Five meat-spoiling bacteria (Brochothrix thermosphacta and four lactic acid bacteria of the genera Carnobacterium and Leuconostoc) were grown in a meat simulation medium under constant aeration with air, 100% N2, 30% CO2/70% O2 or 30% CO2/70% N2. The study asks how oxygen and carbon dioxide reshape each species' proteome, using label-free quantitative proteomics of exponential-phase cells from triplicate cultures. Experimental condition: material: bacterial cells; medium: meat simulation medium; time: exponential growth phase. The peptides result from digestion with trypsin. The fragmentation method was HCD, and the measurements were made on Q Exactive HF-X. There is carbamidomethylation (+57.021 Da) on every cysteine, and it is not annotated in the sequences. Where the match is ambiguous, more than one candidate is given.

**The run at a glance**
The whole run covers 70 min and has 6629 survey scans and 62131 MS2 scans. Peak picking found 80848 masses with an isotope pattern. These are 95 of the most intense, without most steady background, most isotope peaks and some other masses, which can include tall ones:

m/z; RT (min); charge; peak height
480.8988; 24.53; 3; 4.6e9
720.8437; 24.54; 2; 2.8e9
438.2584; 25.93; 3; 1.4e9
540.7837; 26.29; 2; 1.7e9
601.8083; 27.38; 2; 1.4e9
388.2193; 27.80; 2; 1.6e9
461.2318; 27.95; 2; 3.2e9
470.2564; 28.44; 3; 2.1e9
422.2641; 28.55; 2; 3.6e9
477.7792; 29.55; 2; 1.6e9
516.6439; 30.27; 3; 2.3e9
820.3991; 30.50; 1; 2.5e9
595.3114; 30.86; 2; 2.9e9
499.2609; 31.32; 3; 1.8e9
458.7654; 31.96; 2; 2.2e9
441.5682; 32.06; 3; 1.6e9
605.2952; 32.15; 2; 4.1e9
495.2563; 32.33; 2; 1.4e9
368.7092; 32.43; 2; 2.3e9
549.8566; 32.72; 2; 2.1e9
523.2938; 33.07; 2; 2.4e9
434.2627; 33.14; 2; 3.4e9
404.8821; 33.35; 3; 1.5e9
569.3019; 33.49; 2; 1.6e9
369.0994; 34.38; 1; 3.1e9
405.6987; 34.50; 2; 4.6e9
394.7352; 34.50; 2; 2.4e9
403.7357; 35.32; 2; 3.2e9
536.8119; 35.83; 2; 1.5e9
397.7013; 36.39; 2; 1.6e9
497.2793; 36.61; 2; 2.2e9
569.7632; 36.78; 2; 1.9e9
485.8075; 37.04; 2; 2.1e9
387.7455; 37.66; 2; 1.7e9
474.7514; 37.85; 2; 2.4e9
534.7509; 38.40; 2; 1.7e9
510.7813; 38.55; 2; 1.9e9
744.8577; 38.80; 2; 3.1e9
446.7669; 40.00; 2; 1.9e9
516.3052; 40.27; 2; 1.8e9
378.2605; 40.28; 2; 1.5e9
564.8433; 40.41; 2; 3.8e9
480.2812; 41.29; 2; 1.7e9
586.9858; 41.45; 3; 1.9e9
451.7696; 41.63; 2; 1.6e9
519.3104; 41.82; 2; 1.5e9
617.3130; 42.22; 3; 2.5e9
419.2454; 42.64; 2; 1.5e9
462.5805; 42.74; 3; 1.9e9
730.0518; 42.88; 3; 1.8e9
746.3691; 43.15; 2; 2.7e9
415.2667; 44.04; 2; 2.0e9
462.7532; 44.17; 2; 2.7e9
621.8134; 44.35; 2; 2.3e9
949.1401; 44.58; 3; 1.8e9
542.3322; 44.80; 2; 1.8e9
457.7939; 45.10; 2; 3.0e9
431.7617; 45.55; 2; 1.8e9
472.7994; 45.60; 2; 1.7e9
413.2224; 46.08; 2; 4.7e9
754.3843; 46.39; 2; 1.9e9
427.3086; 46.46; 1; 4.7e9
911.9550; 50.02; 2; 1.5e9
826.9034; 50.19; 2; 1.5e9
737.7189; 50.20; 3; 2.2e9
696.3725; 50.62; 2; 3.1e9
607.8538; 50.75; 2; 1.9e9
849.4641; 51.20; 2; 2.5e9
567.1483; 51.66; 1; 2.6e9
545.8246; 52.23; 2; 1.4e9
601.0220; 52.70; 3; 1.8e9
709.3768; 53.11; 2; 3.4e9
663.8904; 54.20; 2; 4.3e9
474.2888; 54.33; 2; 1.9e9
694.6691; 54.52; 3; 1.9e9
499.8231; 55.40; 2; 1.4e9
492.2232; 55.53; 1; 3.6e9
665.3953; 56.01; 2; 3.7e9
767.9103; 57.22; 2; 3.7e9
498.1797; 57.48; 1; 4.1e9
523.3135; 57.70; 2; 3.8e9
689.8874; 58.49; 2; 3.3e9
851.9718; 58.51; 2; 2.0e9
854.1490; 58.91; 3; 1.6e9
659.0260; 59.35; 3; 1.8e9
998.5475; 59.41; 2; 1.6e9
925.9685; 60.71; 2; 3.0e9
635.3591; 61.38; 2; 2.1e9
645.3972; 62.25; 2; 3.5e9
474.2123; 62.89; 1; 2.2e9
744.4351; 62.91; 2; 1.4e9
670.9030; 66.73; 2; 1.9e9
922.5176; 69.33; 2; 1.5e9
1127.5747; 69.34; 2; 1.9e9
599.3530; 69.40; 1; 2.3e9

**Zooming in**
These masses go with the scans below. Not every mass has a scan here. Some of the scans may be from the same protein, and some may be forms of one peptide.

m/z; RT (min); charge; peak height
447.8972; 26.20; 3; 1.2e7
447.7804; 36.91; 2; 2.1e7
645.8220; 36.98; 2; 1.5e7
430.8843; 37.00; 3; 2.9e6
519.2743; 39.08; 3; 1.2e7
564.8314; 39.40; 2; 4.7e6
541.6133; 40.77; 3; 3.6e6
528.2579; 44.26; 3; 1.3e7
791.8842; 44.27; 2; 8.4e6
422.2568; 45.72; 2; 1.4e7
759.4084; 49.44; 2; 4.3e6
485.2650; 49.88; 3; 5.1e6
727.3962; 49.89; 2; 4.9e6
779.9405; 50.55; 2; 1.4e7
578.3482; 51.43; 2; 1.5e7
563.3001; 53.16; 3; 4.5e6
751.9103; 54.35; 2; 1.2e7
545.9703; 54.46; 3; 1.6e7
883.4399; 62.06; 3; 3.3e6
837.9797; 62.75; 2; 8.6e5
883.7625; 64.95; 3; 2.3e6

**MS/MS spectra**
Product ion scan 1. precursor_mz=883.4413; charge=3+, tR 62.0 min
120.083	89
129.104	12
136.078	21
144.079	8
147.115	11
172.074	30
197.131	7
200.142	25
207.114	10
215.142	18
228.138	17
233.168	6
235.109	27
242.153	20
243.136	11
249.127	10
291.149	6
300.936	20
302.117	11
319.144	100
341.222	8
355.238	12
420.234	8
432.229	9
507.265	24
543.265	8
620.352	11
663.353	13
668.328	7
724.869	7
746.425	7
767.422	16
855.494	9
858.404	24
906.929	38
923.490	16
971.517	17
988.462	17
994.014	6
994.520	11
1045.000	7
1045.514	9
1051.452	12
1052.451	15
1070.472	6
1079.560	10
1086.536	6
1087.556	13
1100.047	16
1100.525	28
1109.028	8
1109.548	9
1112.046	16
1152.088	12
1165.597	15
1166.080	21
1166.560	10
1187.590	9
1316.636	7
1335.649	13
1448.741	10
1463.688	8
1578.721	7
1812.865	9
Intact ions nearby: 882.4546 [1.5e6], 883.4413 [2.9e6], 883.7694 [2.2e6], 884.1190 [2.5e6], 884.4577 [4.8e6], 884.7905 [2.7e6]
Marked peaks:
imm. F	120.083
y1-H2O+	129.104
imm. Y	136.078
a2+	144.079
y1+	147.115
b2+	172.074
int(IQ)	242.153
a3+	291.149
b3-NH3+	302.117
b3+	319.144
int(IQI)	355.238
y3+	420.234
b4+	432.229
y4+	507.265
b5-NH3+	543.265
y5+	620.352
y6+	767.422
y14++	858.404
y15++	906.929
y8+	971.517
y16++	988.462
y17++	1045.000
y9+	1086.536
y18-NH3++	1100.525
y18++	1109.028
y10+	1187.590
y11+	1316.636
y13+	1578.721
y15+	1812.865
Proposed peptide: NGFIQIYPHDFETDGFFISCLK
ID confidence: 90%
Alternatives: nothing close
Source protein: 16S rRNA (cytosine(967)-C(5))-methyltransferase (rsmB, A0AAW9JV06)

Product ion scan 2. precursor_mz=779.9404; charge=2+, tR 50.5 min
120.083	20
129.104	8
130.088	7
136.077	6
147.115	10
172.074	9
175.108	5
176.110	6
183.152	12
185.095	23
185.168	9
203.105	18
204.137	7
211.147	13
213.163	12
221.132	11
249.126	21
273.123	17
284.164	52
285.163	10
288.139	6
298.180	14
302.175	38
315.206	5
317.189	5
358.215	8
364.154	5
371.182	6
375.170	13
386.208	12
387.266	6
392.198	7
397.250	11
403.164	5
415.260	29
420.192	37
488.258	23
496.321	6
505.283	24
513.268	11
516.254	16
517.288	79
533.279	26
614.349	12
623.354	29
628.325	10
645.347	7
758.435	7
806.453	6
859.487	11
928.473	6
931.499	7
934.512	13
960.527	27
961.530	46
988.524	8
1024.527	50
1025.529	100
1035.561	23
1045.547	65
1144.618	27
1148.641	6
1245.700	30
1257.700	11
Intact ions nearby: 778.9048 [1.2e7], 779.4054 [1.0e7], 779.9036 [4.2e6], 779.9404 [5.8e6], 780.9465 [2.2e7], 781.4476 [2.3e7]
Marked peaks:
y1-H2O+	129.104
y1-NH3+	130.088
y1+	147.115
a2+	175.108
b2-H2O+	185.095
b2+	203.105
b3-H2O+	284.164
b3+	302.175
int(PCL)	371.182
a4+	387.266
b4-H2O+	397.250
b4+	415.260
b5-H2O+	496.321
y4+	517.288
y5-NH3+	628.325
y5+	645.347
y6+	758.435
y7+	859.487
y8+	988.524
y9+	1045.547
y10+	1144.618
y11+	1257.700
Proposed peptide: TTVLVGETLQPCLK
ID confidence: 99%
Alternatives: nothing close
Source protein: 16S rRNA (cytosine(967)-C(5))-methyltransferase (rsmB, A0AAW9JV06)

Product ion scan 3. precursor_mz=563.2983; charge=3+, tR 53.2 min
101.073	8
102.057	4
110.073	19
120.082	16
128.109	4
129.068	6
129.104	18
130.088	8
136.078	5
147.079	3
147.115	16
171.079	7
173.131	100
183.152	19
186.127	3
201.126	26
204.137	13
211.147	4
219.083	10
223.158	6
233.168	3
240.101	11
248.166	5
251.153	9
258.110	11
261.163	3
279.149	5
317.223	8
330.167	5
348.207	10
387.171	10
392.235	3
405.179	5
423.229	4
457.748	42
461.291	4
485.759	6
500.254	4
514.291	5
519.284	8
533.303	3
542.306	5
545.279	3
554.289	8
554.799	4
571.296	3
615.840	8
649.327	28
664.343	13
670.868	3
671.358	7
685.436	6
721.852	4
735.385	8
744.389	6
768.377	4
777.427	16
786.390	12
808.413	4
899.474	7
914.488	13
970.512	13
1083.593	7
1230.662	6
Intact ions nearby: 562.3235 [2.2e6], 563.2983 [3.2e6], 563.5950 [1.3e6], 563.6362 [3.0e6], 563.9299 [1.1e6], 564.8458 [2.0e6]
Marked peaks:
imm. Q	101.073
imm. E	102.057
imm. H	110.073
imm. F	120.082
y1-H2O+	129.104
y1-NH3+	130.088
y1+	147.115
a2+	173.131
b2+	201.126
int(LH-CO)	223.158
int(FL-CO)	233.168
int(EQ-H2O)	240.101
int(LH)	251.153
int(EQ)	258.110
int(FL)	261.163
b3+	330.167
int(LHP)	348.207
int(EQF-H2O)	387.171
int(EQF)	405.179
y3+	423.229
y8++	485.759
y9++	542.306
y10++	615.840
y5+	649.327
y11-H2O++	670.868
y11-NH3++	671.358
y12-H2O++	735.385
y12++	744.389
y6-H2O+	768.377
y6+	786.390
y7+	899.474
y8+	970.512
y9+	1083.593
y10+	1230.662
Proposed peptide: TVEQFLALHPEFEK
ID confidence: 90%
Alternatives: nothing close
Source protein: 16S rRNA (cytosine(967)-C(5))-methyltransferase (rsmB, A0AAW9JV06)

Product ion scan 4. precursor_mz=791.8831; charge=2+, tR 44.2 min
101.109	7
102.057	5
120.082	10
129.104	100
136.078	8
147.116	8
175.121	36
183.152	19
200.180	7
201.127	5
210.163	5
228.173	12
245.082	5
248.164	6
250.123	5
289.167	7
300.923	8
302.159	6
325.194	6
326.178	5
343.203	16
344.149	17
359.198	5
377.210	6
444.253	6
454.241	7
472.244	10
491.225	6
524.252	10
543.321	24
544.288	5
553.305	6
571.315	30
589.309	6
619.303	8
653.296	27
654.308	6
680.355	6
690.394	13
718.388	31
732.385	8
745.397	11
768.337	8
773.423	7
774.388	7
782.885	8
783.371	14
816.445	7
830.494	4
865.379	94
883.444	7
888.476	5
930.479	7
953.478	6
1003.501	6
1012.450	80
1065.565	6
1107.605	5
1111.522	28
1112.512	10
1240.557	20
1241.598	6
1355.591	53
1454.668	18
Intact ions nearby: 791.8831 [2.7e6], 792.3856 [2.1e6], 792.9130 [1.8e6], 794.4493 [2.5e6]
Marked peaks:
a1+	101.109
imm. E	102.057
imm. F	120.082
y1+	175.121
a2+	200.180
b2-H2O+	210.163
b2+	228.173
int(DE)	245.082
b3-H2O+	325.194
b3-NH3+	326.178
b3+	343.203
int(VDE)	344.149
a4+	444.253
b4+	472.244
y4+	524.252
a5+	543.321
b5-H2O+	553.305
b5+	571.315
y5+	653.296
a6+	690.394
b6+	718.388
p-NH3++	783.371
y7+	865.379
y8+	1012.450
y9+	1111.522
y10+	1240.557
y11+	1355.591
y12+	1454.668
Proposed peptide: KVDEVFPDESFDR
ID confidence: 99%
Alternatives: nothing close
Source protein: 16S rRNA (cytosine(967)-C(5))-methyltransferase (rsmB, A0AAW9JV06)

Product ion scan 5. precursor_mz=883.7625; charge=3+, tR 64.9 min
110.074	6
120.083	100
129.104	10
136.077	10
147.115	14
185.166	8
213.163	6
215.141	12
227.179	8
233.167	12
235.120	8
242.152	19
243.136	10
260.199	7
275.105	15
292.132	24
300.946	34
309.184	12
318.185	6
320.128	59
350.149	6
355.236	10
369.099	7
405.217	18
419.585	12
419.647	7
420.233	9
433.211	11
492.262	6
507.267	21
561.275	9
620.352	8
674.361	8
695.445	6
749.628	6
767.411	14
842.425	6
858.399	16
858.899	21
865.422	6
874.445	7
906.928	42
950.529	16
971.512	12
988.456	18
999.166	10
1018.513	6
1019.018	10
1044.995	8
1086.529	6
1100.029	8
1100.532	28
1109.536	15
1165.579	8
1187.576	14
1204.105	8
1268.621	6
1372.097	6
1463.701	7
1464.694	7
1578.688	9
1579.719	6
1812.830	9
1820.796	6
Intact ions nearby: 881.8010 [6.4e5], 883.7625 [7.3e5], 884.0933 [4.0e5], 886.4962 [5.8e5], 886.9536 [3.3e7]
Relative to scan 1, this peptide measures about 0.96 Da heavier. Shared peaks include scan 1's y8+, y9+, y10+, y14++, y15+, y15++, y16++ and y17++.
Marked peaks:
imm. H	110.074
imm. F	120.083
y1-H2O+	129.104
imm. Y	136.077
y1+	147.115
int(PH)	235.120
int(IQ)	242.152
y2+	260.199
a3+	292.132
int(GFI)	318.185
b3+	320.128
int(PHD)	350.149
int(IQI)	355.236
a4+	405.217
y3+	420.233
b4+	433.211
y4+	507.267
b5+	561.275
y5+	620.352
b6+	674.361
y6+	767.411
y14++	858.399
y14++ isotope	858.899
y15++	906.928
y8+	971.512
y16++	988.456
y17++	1044.995
y9+	1086.529
y18-H2O++	1100.029
y18-NH3++	1100.532
y19++	1165.579
y10+	1187.576
y12+	1463.701
y12+ isotope	1464.694
y15+	1812.830
Proposed peptide: N[+0.9840]GFIQIYPHDFETDGFFISCLK
ID confidence: 95%
Alternatives: nothing close
Source protein: 16S rRNA (cytosine(967)-C(5))-methyltransferase (rsmB, A0AAW9JV06)

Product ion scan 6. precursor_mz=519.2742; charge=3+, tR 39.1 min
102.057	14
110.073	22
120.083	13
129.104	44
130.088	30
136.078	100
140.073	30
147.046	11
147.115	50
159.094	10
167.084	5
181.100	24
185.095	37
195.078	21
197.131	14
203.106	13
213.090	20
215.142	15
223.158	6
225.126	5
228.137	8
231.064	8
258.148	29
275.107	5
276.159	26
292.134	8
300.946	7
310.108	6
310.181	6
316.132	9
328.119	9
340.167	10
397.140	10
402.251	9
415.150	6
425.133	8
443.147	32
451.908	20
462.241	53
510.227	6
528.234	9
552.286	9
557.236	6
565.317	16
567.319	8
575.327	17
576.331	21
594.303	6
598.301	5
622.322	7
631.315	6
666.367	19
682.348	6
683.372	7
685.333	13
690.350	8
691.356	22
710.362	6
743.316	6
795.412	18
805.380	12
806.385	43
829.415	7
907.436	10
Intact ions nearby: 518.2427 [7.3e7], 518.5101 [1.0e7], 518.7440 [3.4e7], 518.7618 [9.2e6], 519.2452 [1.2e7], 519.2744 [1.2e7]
Marked peaks:
imm. E	102.057
imm. H	110.073
imm. F	120.083
y1-H2O+	129.104
y1-NH3+	130.088
y1+	147.115
b2-H2O+	185.095
b2+	203.106
b3+	340.167
y13+++	451.908
y11++	552.286
y6+	598.301
y7+	685.333
Proposed peptide: TTHIASFLSHEAGGK
ID confidence: 90%
Alternatives: nothing close
Source protein: 16S rRNA (cytosine(967)-C(5))-methyltransferase (rsmB, A0AAW9JV06)

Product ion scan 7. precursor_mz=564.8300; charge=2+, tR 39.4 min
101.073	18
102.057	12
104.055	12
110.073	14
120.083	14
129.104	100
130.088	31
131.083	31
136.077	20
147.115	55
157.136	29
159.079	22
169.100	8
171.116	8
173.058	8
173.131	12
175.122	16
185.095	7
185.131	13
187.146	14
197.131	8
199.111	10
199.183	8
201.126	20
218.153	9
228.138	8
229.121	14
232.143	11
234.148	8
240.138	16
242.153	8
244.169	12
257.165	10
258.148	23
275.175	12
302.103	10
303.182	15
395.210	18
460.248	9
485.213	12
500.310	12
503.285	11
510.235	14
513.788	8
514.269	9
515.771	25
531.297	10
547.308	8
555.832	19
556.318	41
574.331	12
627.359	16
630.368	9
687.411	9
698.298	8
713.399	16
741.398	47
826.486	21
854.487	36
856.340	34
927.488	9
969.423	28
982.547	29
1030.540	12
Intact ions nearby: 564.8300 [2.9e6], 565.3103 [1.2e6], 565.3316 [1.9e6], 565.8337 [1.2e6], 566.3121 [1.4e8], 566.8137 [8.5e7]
Marked peaks:
imm. Q	101.073
a1+	102.057
y1-H2O+	129.104
y1-NH3+	130.088
y1+	147.115
y2-H2O+	257.165
y2-NH3+	258.148
y2+	275.175
y8++	500.310
b4+	514.269
p-NH3++	556.318
b5+	627.359
a6+	713.399
b6+	741.398
a7+	826.486
b7+	854.487
b8+	982.547
Proposed peptide: ERDLLNLQK
ID confidence: 99%
Alternatives: nothing close
Source protein: 16S rRNA (cytosine(967)-C(5))-methyltransferase (rsmB, A0AAW9JV06)

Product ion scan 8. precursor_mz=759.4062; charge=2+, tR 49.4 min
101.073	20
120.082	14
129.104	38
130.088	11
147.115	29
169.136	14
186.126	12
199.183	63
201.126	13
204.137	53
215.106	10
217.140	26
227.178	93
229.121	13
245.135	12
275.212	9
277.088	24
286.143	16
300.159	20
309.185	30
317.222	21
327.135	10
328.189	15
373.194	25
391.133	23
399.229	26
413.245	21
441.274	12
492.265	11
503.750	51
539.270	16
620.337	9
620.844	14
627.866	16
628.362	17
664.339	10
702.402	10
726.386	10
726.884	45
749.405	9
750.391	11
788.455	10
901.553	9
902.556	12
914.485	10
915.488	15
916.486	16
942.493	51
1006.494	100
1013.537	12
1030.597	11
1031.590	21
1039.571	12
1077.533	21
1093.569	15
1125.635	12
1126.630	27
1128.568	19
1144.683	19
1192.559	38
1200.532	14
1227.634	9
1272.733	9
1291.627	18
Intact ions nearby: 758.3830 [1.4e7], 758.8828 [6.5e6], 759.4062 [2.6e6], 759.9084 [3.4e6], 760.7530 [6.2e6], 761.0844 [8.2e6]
Marked peaks:
a2+	199.183
b2+	227.178
int(VDA)	286.143
int(LVD)	328.189
int(LVDA)	399.229
b4+	441.274
y4+	492.265
y9++	503.750
y10++	539.270
y7+	749.405
p-H2O++	750.391
y9-CH4SO+	942.493
y9+	1006.494
y10-CH4SO+	1013.537
y10+	1077.533
y11+	1192.559
y12-CH4SO+	1227.634
y12+	1291.627
Proposed peptide: ILVDAPCSGLGLM[+15.9949]R
ID confidence: 90%
Alternatives: nothing close
Source protein: 16S rRNA (cytosine(967)-C(5))-methyltransferase (rsmB, A0AAW9JV06)

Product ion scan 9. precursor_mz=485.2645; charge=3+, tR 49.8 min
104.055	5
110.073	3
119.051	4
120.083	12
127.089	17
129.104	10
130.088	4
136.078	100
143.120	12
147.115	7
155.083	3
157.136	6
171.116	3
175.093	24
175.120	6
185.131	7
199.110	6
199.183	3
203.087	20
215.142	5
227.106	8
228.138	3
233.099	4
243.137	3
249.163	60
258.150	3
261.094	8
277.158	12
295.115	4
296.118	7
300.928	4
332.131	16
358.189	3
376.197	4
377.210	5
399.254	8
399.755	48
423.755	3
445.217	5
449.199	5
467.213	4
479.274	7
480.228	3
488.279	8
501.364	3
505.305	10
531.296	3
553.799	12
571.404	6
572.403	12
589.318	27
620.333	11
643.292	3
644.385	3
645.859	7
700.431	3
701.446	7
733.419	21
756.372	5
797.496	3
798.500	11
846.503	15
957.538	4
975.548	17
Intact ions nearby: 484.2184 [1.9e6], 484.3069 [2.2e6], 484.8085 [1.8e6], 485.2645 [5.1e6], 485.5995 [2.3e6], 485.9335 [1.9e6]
Marked peaks:
imm. M	104.055
y1-H2O+	129.104
y1-NH3+	130.088
imm. Y	136.078
y1+	147.115
int(LA-CO)	157.136
int(AM-CO)	175.093
int(LA)	185.131
int(AM)	203.087
int(EI-CO)	215.142
int(ME-CO)	233.099
int(EI)	243.137
a2+	249.163
y2-H2O+	258.150
int(ME)	261.094
b2+	277.158
int(AME)	332.131
y3+	377.210
y7++	423.755
int(LAME)	445.217
y8-H2O++	479.274
y8++	488.279
y4+	505.305
y9++	553.799
y10++	589.318
y5+	620.333
y11++	645.859
y6+	733.419
y7+	846.503
y8-H2O+	957.538
y8+	975.548
Proposed peptide: YLAMEILDKTEK
ID confidence: 99%
Alternatives: nothing close
Source protein: 16S rRNA (cytosine(967)-C(5))-methyltransferase (rsmB, A0AAW9JV06)

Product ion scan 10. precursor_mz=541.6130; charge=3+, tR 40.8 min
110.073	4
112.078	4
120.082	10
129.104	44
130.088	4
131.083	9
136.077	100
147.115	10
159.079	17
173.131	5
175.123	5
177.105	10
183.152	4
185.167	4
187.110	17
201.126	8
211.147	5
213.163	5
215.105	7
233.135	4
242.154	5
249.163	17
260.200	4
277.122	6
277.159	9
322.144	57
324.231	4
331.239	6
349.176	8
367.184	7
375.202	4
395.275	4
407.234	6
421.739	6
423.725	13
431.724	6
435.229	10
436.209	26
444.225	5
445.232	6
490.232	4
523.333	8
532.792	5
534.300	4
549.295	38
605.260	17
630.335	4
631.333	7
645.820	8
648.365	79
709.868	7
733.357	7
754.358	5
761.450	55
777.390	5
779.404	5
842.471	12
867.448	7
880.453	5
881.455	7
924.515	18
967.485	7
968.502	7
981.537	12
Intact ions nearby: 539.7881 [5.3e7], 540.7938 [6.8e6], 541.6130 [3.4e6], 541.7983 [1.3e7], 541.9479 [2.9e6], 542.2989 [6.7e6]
Marked peaks:
imm. F	120.082
y1+	175.123
a2+	177.105
y6++	367.184
y3+	375.202
y7++	423.725
y4+	490.232
y5+	605.260
y11++	645.820
y12++	709.868
y6+	733.357
b7+	777.390
Proposed peptide: GFKDLTDIKDDAER
ID confidence: 90%
Alternatives: nothing close
Source protein: 16S rRNA (cytosine(967)-C(5))-methyltransferase (rsmB, A0AAW9JV06)
Looks chimeric with: TGYIVISSDK, charge 2, m/z 541.80; its peaks: y1+ 147.115, b2+ 159.079, b3+ 322.144, y3+ 349.176, b4+ 435.229, y4+ 436.209, b5+ 534.300, y5+ 549.295, y6+ 648.365, y7+ 761.450, y8+ 924.515, y9+ 981.537

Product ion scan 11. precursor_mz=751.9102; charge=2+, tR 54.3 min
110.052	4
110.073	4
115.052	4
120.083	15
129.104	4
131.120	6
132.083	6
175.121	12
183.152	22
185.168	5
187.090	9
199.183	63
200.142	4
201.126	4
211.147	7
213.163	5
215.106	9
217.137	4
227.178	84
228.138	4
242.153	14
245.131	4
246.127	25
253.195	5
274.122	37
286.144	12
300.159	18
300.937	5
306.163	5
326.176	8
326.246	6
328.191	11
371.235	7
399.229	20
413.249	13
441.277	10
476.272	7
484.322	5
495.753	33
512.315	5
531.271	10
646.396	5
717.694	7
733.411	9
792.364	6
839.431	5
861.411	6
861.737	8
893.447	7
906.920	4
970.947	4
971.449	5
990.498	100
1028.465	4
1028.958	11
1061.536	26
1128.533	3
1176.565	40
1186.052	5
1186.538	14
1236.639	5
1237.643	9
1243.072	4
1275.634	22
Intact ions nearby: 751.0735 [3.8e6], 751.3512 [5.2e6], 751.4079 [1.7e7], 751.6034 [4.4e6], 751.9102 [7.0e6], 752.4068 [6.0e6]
Marked peaks:
y1+	175.121
int(LV-CO)	185.168
a2+	199.183
int(LV)	213.163
int(VD)	215.106
b2+	227.178
int(GLG)	228.138
int(VDA)	286.144
y2+	306.163
b3+	326.246
int(LVD)	328.191
int(LVDA)	399.229
b4+	441.277
y4+	476.272
a5+	484.322
y9++	495.753
b5+	512.315
y10++	531.271
y7+	733.411
y8+	893.447
y9+	990.498
y10+	1061.536
y11+	1176.565
y12+	1275.634
Proposed peptide: ILVDAPCSGLGLMR isolated at M+1
ID confidence: 99%
Alternatives: nothing close
Source protein: 16S rRNA (cytosine(967)-C(5))-methyltransferase (rsmB, A0AAW9JV06)

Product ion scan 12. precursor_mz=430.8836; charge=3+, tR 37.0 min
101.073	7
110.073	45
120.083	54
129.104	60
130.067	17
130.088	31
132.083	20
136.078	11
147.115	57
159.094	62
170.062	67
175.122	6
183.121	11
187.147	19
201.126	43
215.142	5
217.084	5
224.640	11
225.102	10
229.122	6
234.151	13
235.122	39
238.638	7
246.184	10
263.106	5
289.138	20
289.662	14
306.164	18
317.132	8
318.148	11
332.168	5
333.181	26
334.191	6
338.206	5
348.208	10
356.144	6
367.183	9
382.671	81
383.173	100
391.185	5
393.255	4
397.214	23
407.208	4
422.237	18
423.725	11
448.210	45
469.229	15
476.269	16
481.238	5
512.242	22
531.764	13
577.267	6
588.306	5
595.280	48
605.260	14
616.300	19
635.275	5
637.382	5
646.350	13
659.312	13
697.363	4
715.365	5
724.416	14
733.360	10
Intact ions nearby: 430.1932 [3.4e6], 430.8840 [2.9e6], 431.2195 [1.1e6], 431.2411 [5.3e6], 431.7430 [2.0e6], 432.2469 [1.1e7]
Relative to scan 10, this peptide measures about 332.19 Da lighter. Shared peaks include that scan's y1+, y5+, y6+, y6++ and y7++.
Marked peaks:
y1+	175.122
a2+	201.126
b2+	229.122
y6++	367.183
y7++	423.725
y8++	481.238
y9++	531.764
y10++	588.306
y5+	605.260
y6+	733.360
Proposed peptide: DLTDIKDDAER
ID confidence: 90%
Alternatives: nothing close
Source protein: 16S rRNA (cytosine(967)-C(5))-methyltransferase (rsmB, A0AAW9JV06)
Looks chimeric with: HSMIFVK, charge 2, m/z 431.24; its peaks: y1+ 147.115, b2+ 225.102, y2+ 246.184, b3+ 356.144, y3+ 393.255, b4+ 469.229, b5+ 616.300, y5+ 637.382, b6+ 715.365, y6+ 724.416

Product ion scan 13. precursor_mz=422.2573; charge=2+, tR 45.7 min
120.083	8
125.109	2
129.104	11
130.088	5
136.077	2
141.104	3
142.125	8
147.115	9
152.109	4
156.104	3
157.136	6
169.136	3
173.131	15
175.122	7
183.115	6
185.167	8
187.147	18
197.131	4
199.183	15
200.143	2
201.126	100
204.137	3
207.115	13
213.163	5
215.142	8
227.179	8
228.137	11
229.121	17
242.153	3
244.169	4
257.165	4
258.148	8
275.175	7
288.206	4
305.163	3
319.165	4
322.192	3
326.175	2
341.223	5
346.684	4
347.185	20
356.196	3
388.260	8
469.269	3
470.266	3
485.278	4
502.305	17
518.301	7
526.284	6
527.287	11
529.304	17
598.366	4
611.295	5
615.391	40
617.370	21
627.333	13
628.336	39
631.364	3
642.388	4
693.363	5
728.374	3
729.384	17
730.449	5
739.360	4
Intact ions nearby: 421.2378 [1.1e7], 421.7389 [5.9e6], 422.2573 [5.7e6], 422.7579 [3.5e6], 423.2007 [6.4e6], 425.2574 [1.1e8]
Relative to scan 7, this peptide measures about 285.15 Da lighter. Recurring here: that scan's y1+ and y2+. Shifted by that mass: that scan's b4+ to 229.121 (b2+ here).
Marked peaks:
y1-H2O+	129.104
y1-NH3+	130.088
y1+	147.115
a2+	201.126
b2+	229.121
y2-H2O+	257.165
y2-NH3+	258.148
y2+	275.175
int(LLN)	341.223
int(NLQ)	356.196
y3+	388.260
y4-NH3+	485.278
y4+	502.305
y5-NH3+	598.366
y5+	615.391
Proposed peptide: DLLNLQK
ID confidence: 95%
Alternatives: nothing close
Source protein: 16S rRNA (cytosine(967)-C(5))-methyltransferase (rsmB, A0AAW9JV06)

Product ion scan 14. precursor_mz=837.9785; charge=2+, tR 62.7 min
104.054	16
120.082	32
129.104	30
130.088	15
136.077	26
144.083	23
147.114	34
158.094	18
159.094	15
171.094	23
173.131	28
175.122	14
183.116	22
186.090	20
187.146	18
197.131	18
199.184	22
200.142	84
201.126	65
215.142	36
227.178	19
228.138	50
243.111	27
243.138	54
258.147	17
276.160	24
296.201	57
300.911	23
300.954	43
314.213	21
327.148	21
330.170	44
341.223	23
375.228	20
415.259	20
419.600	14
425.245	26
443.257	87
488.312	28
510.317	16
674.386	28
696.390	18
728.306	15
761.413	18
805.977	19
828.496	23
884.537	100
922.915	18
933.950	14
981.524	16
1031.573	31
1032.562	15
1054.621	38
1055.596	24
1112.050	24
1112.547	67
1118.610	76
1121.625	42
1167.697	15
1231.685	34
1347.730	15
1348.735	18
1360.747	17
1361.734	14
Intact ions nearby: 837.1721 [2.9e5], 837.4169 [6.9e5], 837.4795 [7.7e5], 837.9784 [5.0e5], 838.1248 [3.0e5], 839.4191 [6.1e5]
Marked peaks:
imm. M	104.054
y1-H2O+	129.104
y1-NH3+	130.088
y1+	147.114
imm. W	159.094
a2+	173.131
b2-H2O+	183.116
b2+	201.126
y2-H2O+	258.147
y2+	276.160
b3-H2O+	296.201
b3+	314.213
int(SLE)	330.170
y3+	375.228
a4+	415.259
b4-H2O+	425.245
b4+	443.257
y4+	488.312
int(PLWL)	510.317
y5+	674.386
y7+	884.537
y8+	1031.573
y9+	1118.610
y10-CH4SO+	1167.697
y10+	1231.685
y11+	1360.747
Proposed peptide: LSLEISM[+15.9949]PLWLVEK isolated at M+1
ID confidence: 99%
Alternatives: nothing close
Source protein: 16S rRNA (cytosine(967)-C(5))-methyltransferase (rsmB, A0AAW9JV06)

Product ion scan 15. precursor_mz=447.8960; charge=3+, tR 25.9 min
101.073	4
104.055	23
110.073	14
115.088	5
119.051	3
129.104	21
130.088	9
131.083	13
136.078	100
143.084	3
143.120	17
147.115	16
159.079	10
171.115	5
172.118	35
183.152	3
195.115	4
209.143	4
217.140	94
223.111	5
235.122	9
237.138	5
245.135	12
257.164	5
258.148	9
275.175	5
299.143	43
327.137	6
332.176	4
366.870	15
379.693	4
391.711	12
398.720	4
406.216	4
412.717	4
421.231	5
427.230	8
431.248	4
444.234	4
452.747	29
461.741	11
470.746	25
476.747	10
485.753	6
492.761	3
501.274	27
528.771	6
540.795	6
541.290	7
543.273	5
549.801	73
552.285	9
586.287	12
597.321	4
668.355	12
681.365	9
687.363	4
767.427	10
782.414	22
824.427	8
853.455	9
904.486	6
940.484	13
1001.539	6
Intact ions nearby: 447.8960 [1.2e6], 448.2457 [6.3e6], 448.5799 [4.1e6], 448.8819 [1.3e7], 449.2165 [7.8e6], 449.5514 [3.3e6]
Marked peaks: no ion series assigned
Proposed peptide: not identified

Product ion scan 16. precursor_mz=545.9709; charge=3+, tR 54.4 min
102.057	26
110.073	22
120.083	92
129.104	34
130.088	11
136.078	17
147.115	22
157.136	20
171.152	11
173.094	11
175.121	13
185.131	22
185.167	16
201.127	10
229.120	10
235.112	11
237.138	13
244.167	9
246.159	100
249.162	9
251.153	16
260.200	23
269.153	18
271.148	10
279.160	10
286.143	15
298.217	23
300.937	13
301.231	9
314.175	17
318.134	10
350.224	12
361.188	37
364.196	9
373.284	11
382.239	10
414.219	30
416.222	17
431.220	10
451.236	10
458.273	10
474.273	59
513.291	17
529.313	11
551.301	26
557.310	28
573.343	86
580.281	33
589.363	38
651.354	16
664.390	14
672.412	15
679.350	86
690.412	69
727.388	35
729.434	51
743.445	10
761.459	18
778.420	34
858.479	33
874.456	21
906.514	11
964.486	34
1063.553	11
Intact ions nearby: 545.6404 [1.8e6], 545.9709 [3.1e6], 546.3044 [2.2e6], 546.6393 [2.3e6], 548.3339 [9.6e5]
Marked peaks:
imm. E	102.057
imm. H	110.073
y1+	175.121
int(VE-CO)	201.127
int(VE)	229.120
int(HV)	237.138
y2+	246.159
b2+	251.153
int(VEG)	286.143
int(DVV)	314.175
b3+	350.224
y3+	361.188
y4+	474.273
y5+	573.343
b5+	580.281
a6+	651.354
y6+	672.412
b6+	679.350
y7+	729.434
b7+	778.420
y8+	858.479
b9+	964.486
b10+	1063.553
Proposed peptide: LHVDDVVEGVVLDAR
ID confidence: 99%
Alternatives: nothing close
Source protein: 16S rRNA (cytosine(967)-C(5))-methyltransferase (rsmB, A0AAW9JV06)

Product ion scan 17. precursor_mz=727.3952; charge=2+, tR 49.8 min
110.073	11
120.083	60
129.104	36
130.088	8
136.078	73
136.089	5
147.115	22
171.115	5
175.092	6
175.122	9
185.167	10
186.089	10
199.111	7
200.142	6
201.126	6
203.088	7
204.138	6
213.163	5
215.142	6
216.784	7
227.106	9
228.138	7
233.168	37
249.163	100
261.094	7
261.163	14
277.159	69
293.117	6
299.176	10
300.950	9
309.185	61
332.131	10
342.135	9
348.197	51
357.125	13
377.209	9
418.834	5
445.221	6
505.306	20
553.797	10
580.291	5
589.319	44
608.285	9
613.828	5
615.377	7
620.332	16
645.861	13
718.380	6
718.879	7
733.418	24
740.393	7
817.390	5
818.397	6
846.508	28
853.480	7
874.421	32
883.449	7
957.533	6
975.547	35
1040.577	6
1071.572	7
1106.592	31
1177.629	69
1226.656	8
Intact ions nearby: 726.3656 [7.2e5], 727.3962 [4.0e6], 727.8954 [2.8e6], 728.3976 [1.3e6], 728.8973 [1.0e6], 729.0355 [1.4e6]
The same neutral mass as scan 9, at another charge and at about the same time. Shared peaks include that scan's y4+, y5+, y6+, y7+, y8+, y9++, y10++ and y11++.
Marked peaks:
y1-H2O+	129.104
y1-NH3+	130.088
imm. Y	136.078
y1+	147.115
int(AM-CO)	175.092
int(AM)	203.088
a2+	249.163
int(ME)	261.094
b2+	277.159
int(AME)	332.131
b3+	348.197
y3+	377.209
int(LAME)	445.221
y4+	505.306
y9++	553.797
a5+	580.291
y10++	589.319
b5+	608.285
y5+	620.332
y11++	645.861
p-H2O++	718.380
p-NH3++	718.879
y6+	733.418
y7+	846.508
y8-H2O+	957.533
y8+	975.547
y9+	1106.592
y10+	1177.629
Proposed peptide: YLAMEILDKTEK
ID confidence: 99%
Alternatives: nothing close
Source protein: 16S rRNA (cytosine(967)-C(5))-methyltransferase (rsmB, A0AAW9JV06)

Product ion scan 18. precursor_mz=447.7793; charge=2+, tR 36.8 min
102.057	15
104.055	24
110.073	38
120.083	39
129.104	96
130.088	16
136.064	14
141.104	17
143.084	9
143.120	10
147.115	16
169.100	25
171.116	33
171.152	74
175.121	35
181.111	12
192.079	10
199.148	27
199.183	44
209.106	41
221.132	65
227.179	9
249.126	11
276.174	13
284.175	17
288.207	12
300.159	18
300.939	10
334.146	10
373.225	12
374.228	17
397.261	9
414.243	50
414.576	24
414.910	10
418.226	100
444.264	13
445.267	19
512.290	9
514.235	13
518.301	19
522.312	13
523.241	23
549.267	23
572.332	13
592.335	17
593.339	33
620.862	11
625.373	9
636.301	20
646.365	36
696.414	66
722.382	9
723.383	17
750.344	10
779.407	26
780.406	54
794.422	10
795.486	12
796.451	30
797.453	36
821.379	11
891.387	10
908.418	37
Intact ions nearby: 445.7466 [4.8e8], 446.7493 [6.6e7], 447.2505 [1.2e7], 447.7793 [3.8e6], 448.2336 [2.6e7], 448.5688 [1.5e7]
Marked peaks:
imm. H	110.073
y1-H2O+	129.104
y1-NH3+	130.088
y1+	147.115
a2+	171.152
b2+	199.148
y2+	284.175
y3+	397.261
y4+	512.290
y5+	625.373
y6+	696.414
y7+	795.486
Proposed peptide: VVALDLHK
ID confidence: 99%
Alternatives: nothing close
Source protein: 16S rRNA (cytosine(967)-C(5))-methyltransferase (rsmB, A0AAW9JV06)
Looks chimeric with: LIAHSANSMGWR, charge 3, m/z 448.23; its peaks: y1+ 175.121, b2+ 227.179, y3+ 418.226, b5+ 522.312, y4+ 549.267, y5+ 636.301, y6+ 750.344, b8+ 794.422, y7+ 821.379, y8+ 908.418

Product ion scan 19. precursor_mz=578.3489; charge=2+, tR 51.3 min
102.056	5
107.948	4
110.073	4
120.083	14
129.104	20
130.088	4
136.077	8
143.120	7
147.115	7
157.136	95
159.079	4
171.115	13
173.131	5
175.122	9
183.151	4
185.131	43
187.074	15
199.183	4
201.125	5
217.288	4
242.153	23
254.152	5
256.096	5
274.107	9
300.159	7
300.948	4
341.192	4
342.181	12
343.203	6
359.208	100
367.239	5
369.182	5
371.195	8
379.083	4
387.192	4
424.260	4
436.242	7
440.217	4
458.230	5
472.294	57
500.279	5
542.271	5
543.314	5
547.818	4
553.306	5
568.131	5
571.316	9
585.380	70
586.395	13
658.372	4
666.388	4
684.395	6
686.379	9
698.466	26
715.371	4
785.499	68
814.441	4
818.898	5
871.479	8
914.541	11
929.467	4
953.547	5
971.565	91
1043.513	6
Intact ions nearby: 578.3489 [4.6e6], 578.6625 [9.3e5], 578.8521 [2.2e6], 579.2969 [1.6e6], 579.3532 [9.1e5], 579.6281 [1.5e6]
Marked peaks:
imm. E	102.056
int(LG-CO)	143.120
a2+	157.136
int(GE-CO)	159.079
int(LG)	171.115
int(SL-CO)	173.131
y1+	175.122
b2+	185.131
int(GE)	187.074
int(SL)	201.125
b3+	242.153
int(GES-H2O)	256.096
int(GES)	274.107
int(LGE)	300.159
y3-NH3+	342.181
a4+	343.203
y3+	359.208
b4+	371.195
int(LGES)	387.192
b5-H2O+	440.217
b5+	458.230
y4+	472.294
b6-H2O+	553.306
b6+	571.316
y5+	585.380
b7-H2O+	666.388
b7+	684.395
y6+	698.466
y7+	785.499
y8+	914.541
y9-H2O+	953.547
y9+	971.565
Proposed peptide: ALGESLLIPSR
ID confidence: 99%
Alternatives: nothing close
Source protein: 16S rRNA (cytosine(967)-C(5))-methyltransferase (rsmB, A0AAW9JV06)

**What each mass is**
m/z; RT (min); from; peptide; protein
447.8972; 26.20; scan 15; unlabelled; -
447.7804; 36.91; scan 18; VVALDLHK; rsmB
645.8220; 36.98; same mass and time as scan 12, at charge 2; DLTDIKDDAER; rsmB
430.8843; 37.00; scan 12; DLTDIKDDAER; rsmB
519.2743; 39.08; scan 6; TTHIASFLSHEAGGK; rsmB
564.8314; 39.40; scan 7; ERDLLNLQK; rsmB
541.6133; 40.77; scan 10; GFKDLTDIKDDAER; rsmB
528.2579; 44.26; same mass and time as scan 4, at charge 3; KVDEVFPDESFDR; rsmB
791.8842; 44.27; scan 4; KVDEVFPDESFDR; rsmB
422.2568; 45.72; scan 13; DLLNLQK; rsmB
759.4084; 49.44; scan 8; ILVDAPCSGLGLM[+15.9949]R; rsmB
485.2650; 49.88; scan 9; YLAMEILDKTEK; rsmB
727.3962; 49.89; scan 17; YLAMEILDKTEK; rsmB
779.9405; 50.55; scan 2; TTVLVGETLQPCLK; rsmB
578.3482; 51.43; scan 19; ALGESLLIPSR; rsmB
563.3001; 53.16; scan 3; TVEQFLALHPEFEK; rsmB
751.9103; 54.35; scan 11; ILVDAPCSGLGLMR isolated at M+1; rsmB
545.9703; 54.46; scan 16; LHVDDVVEGVVLDAR; rsmB
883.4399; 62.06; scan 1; NGFIQIYPHDFETDGFFISCLK; rsmB
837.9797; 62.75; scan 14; LSLEISM[+15.9949]PLWLVEK isolated at M+1; rsmB
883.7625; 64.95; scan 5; N[+0.9840]GFIQIYPHDFETDGFFISCLK; rsmB

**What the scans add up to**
- Scans 1, 2, 3, 4, 5, 6, 7, 8, 9, 10, 11, 12, 13, 14, 16, 17, 18 and 19: 15 peptides of 16S rRNA (cytosine(967)-C(5))-methyltransferase (rsmB, A0AAW9JV06). These scans cover residues 23-34, 145-172, 184-194, 281-303, 316-357, 368-376 and 410-459 of its 462 residues.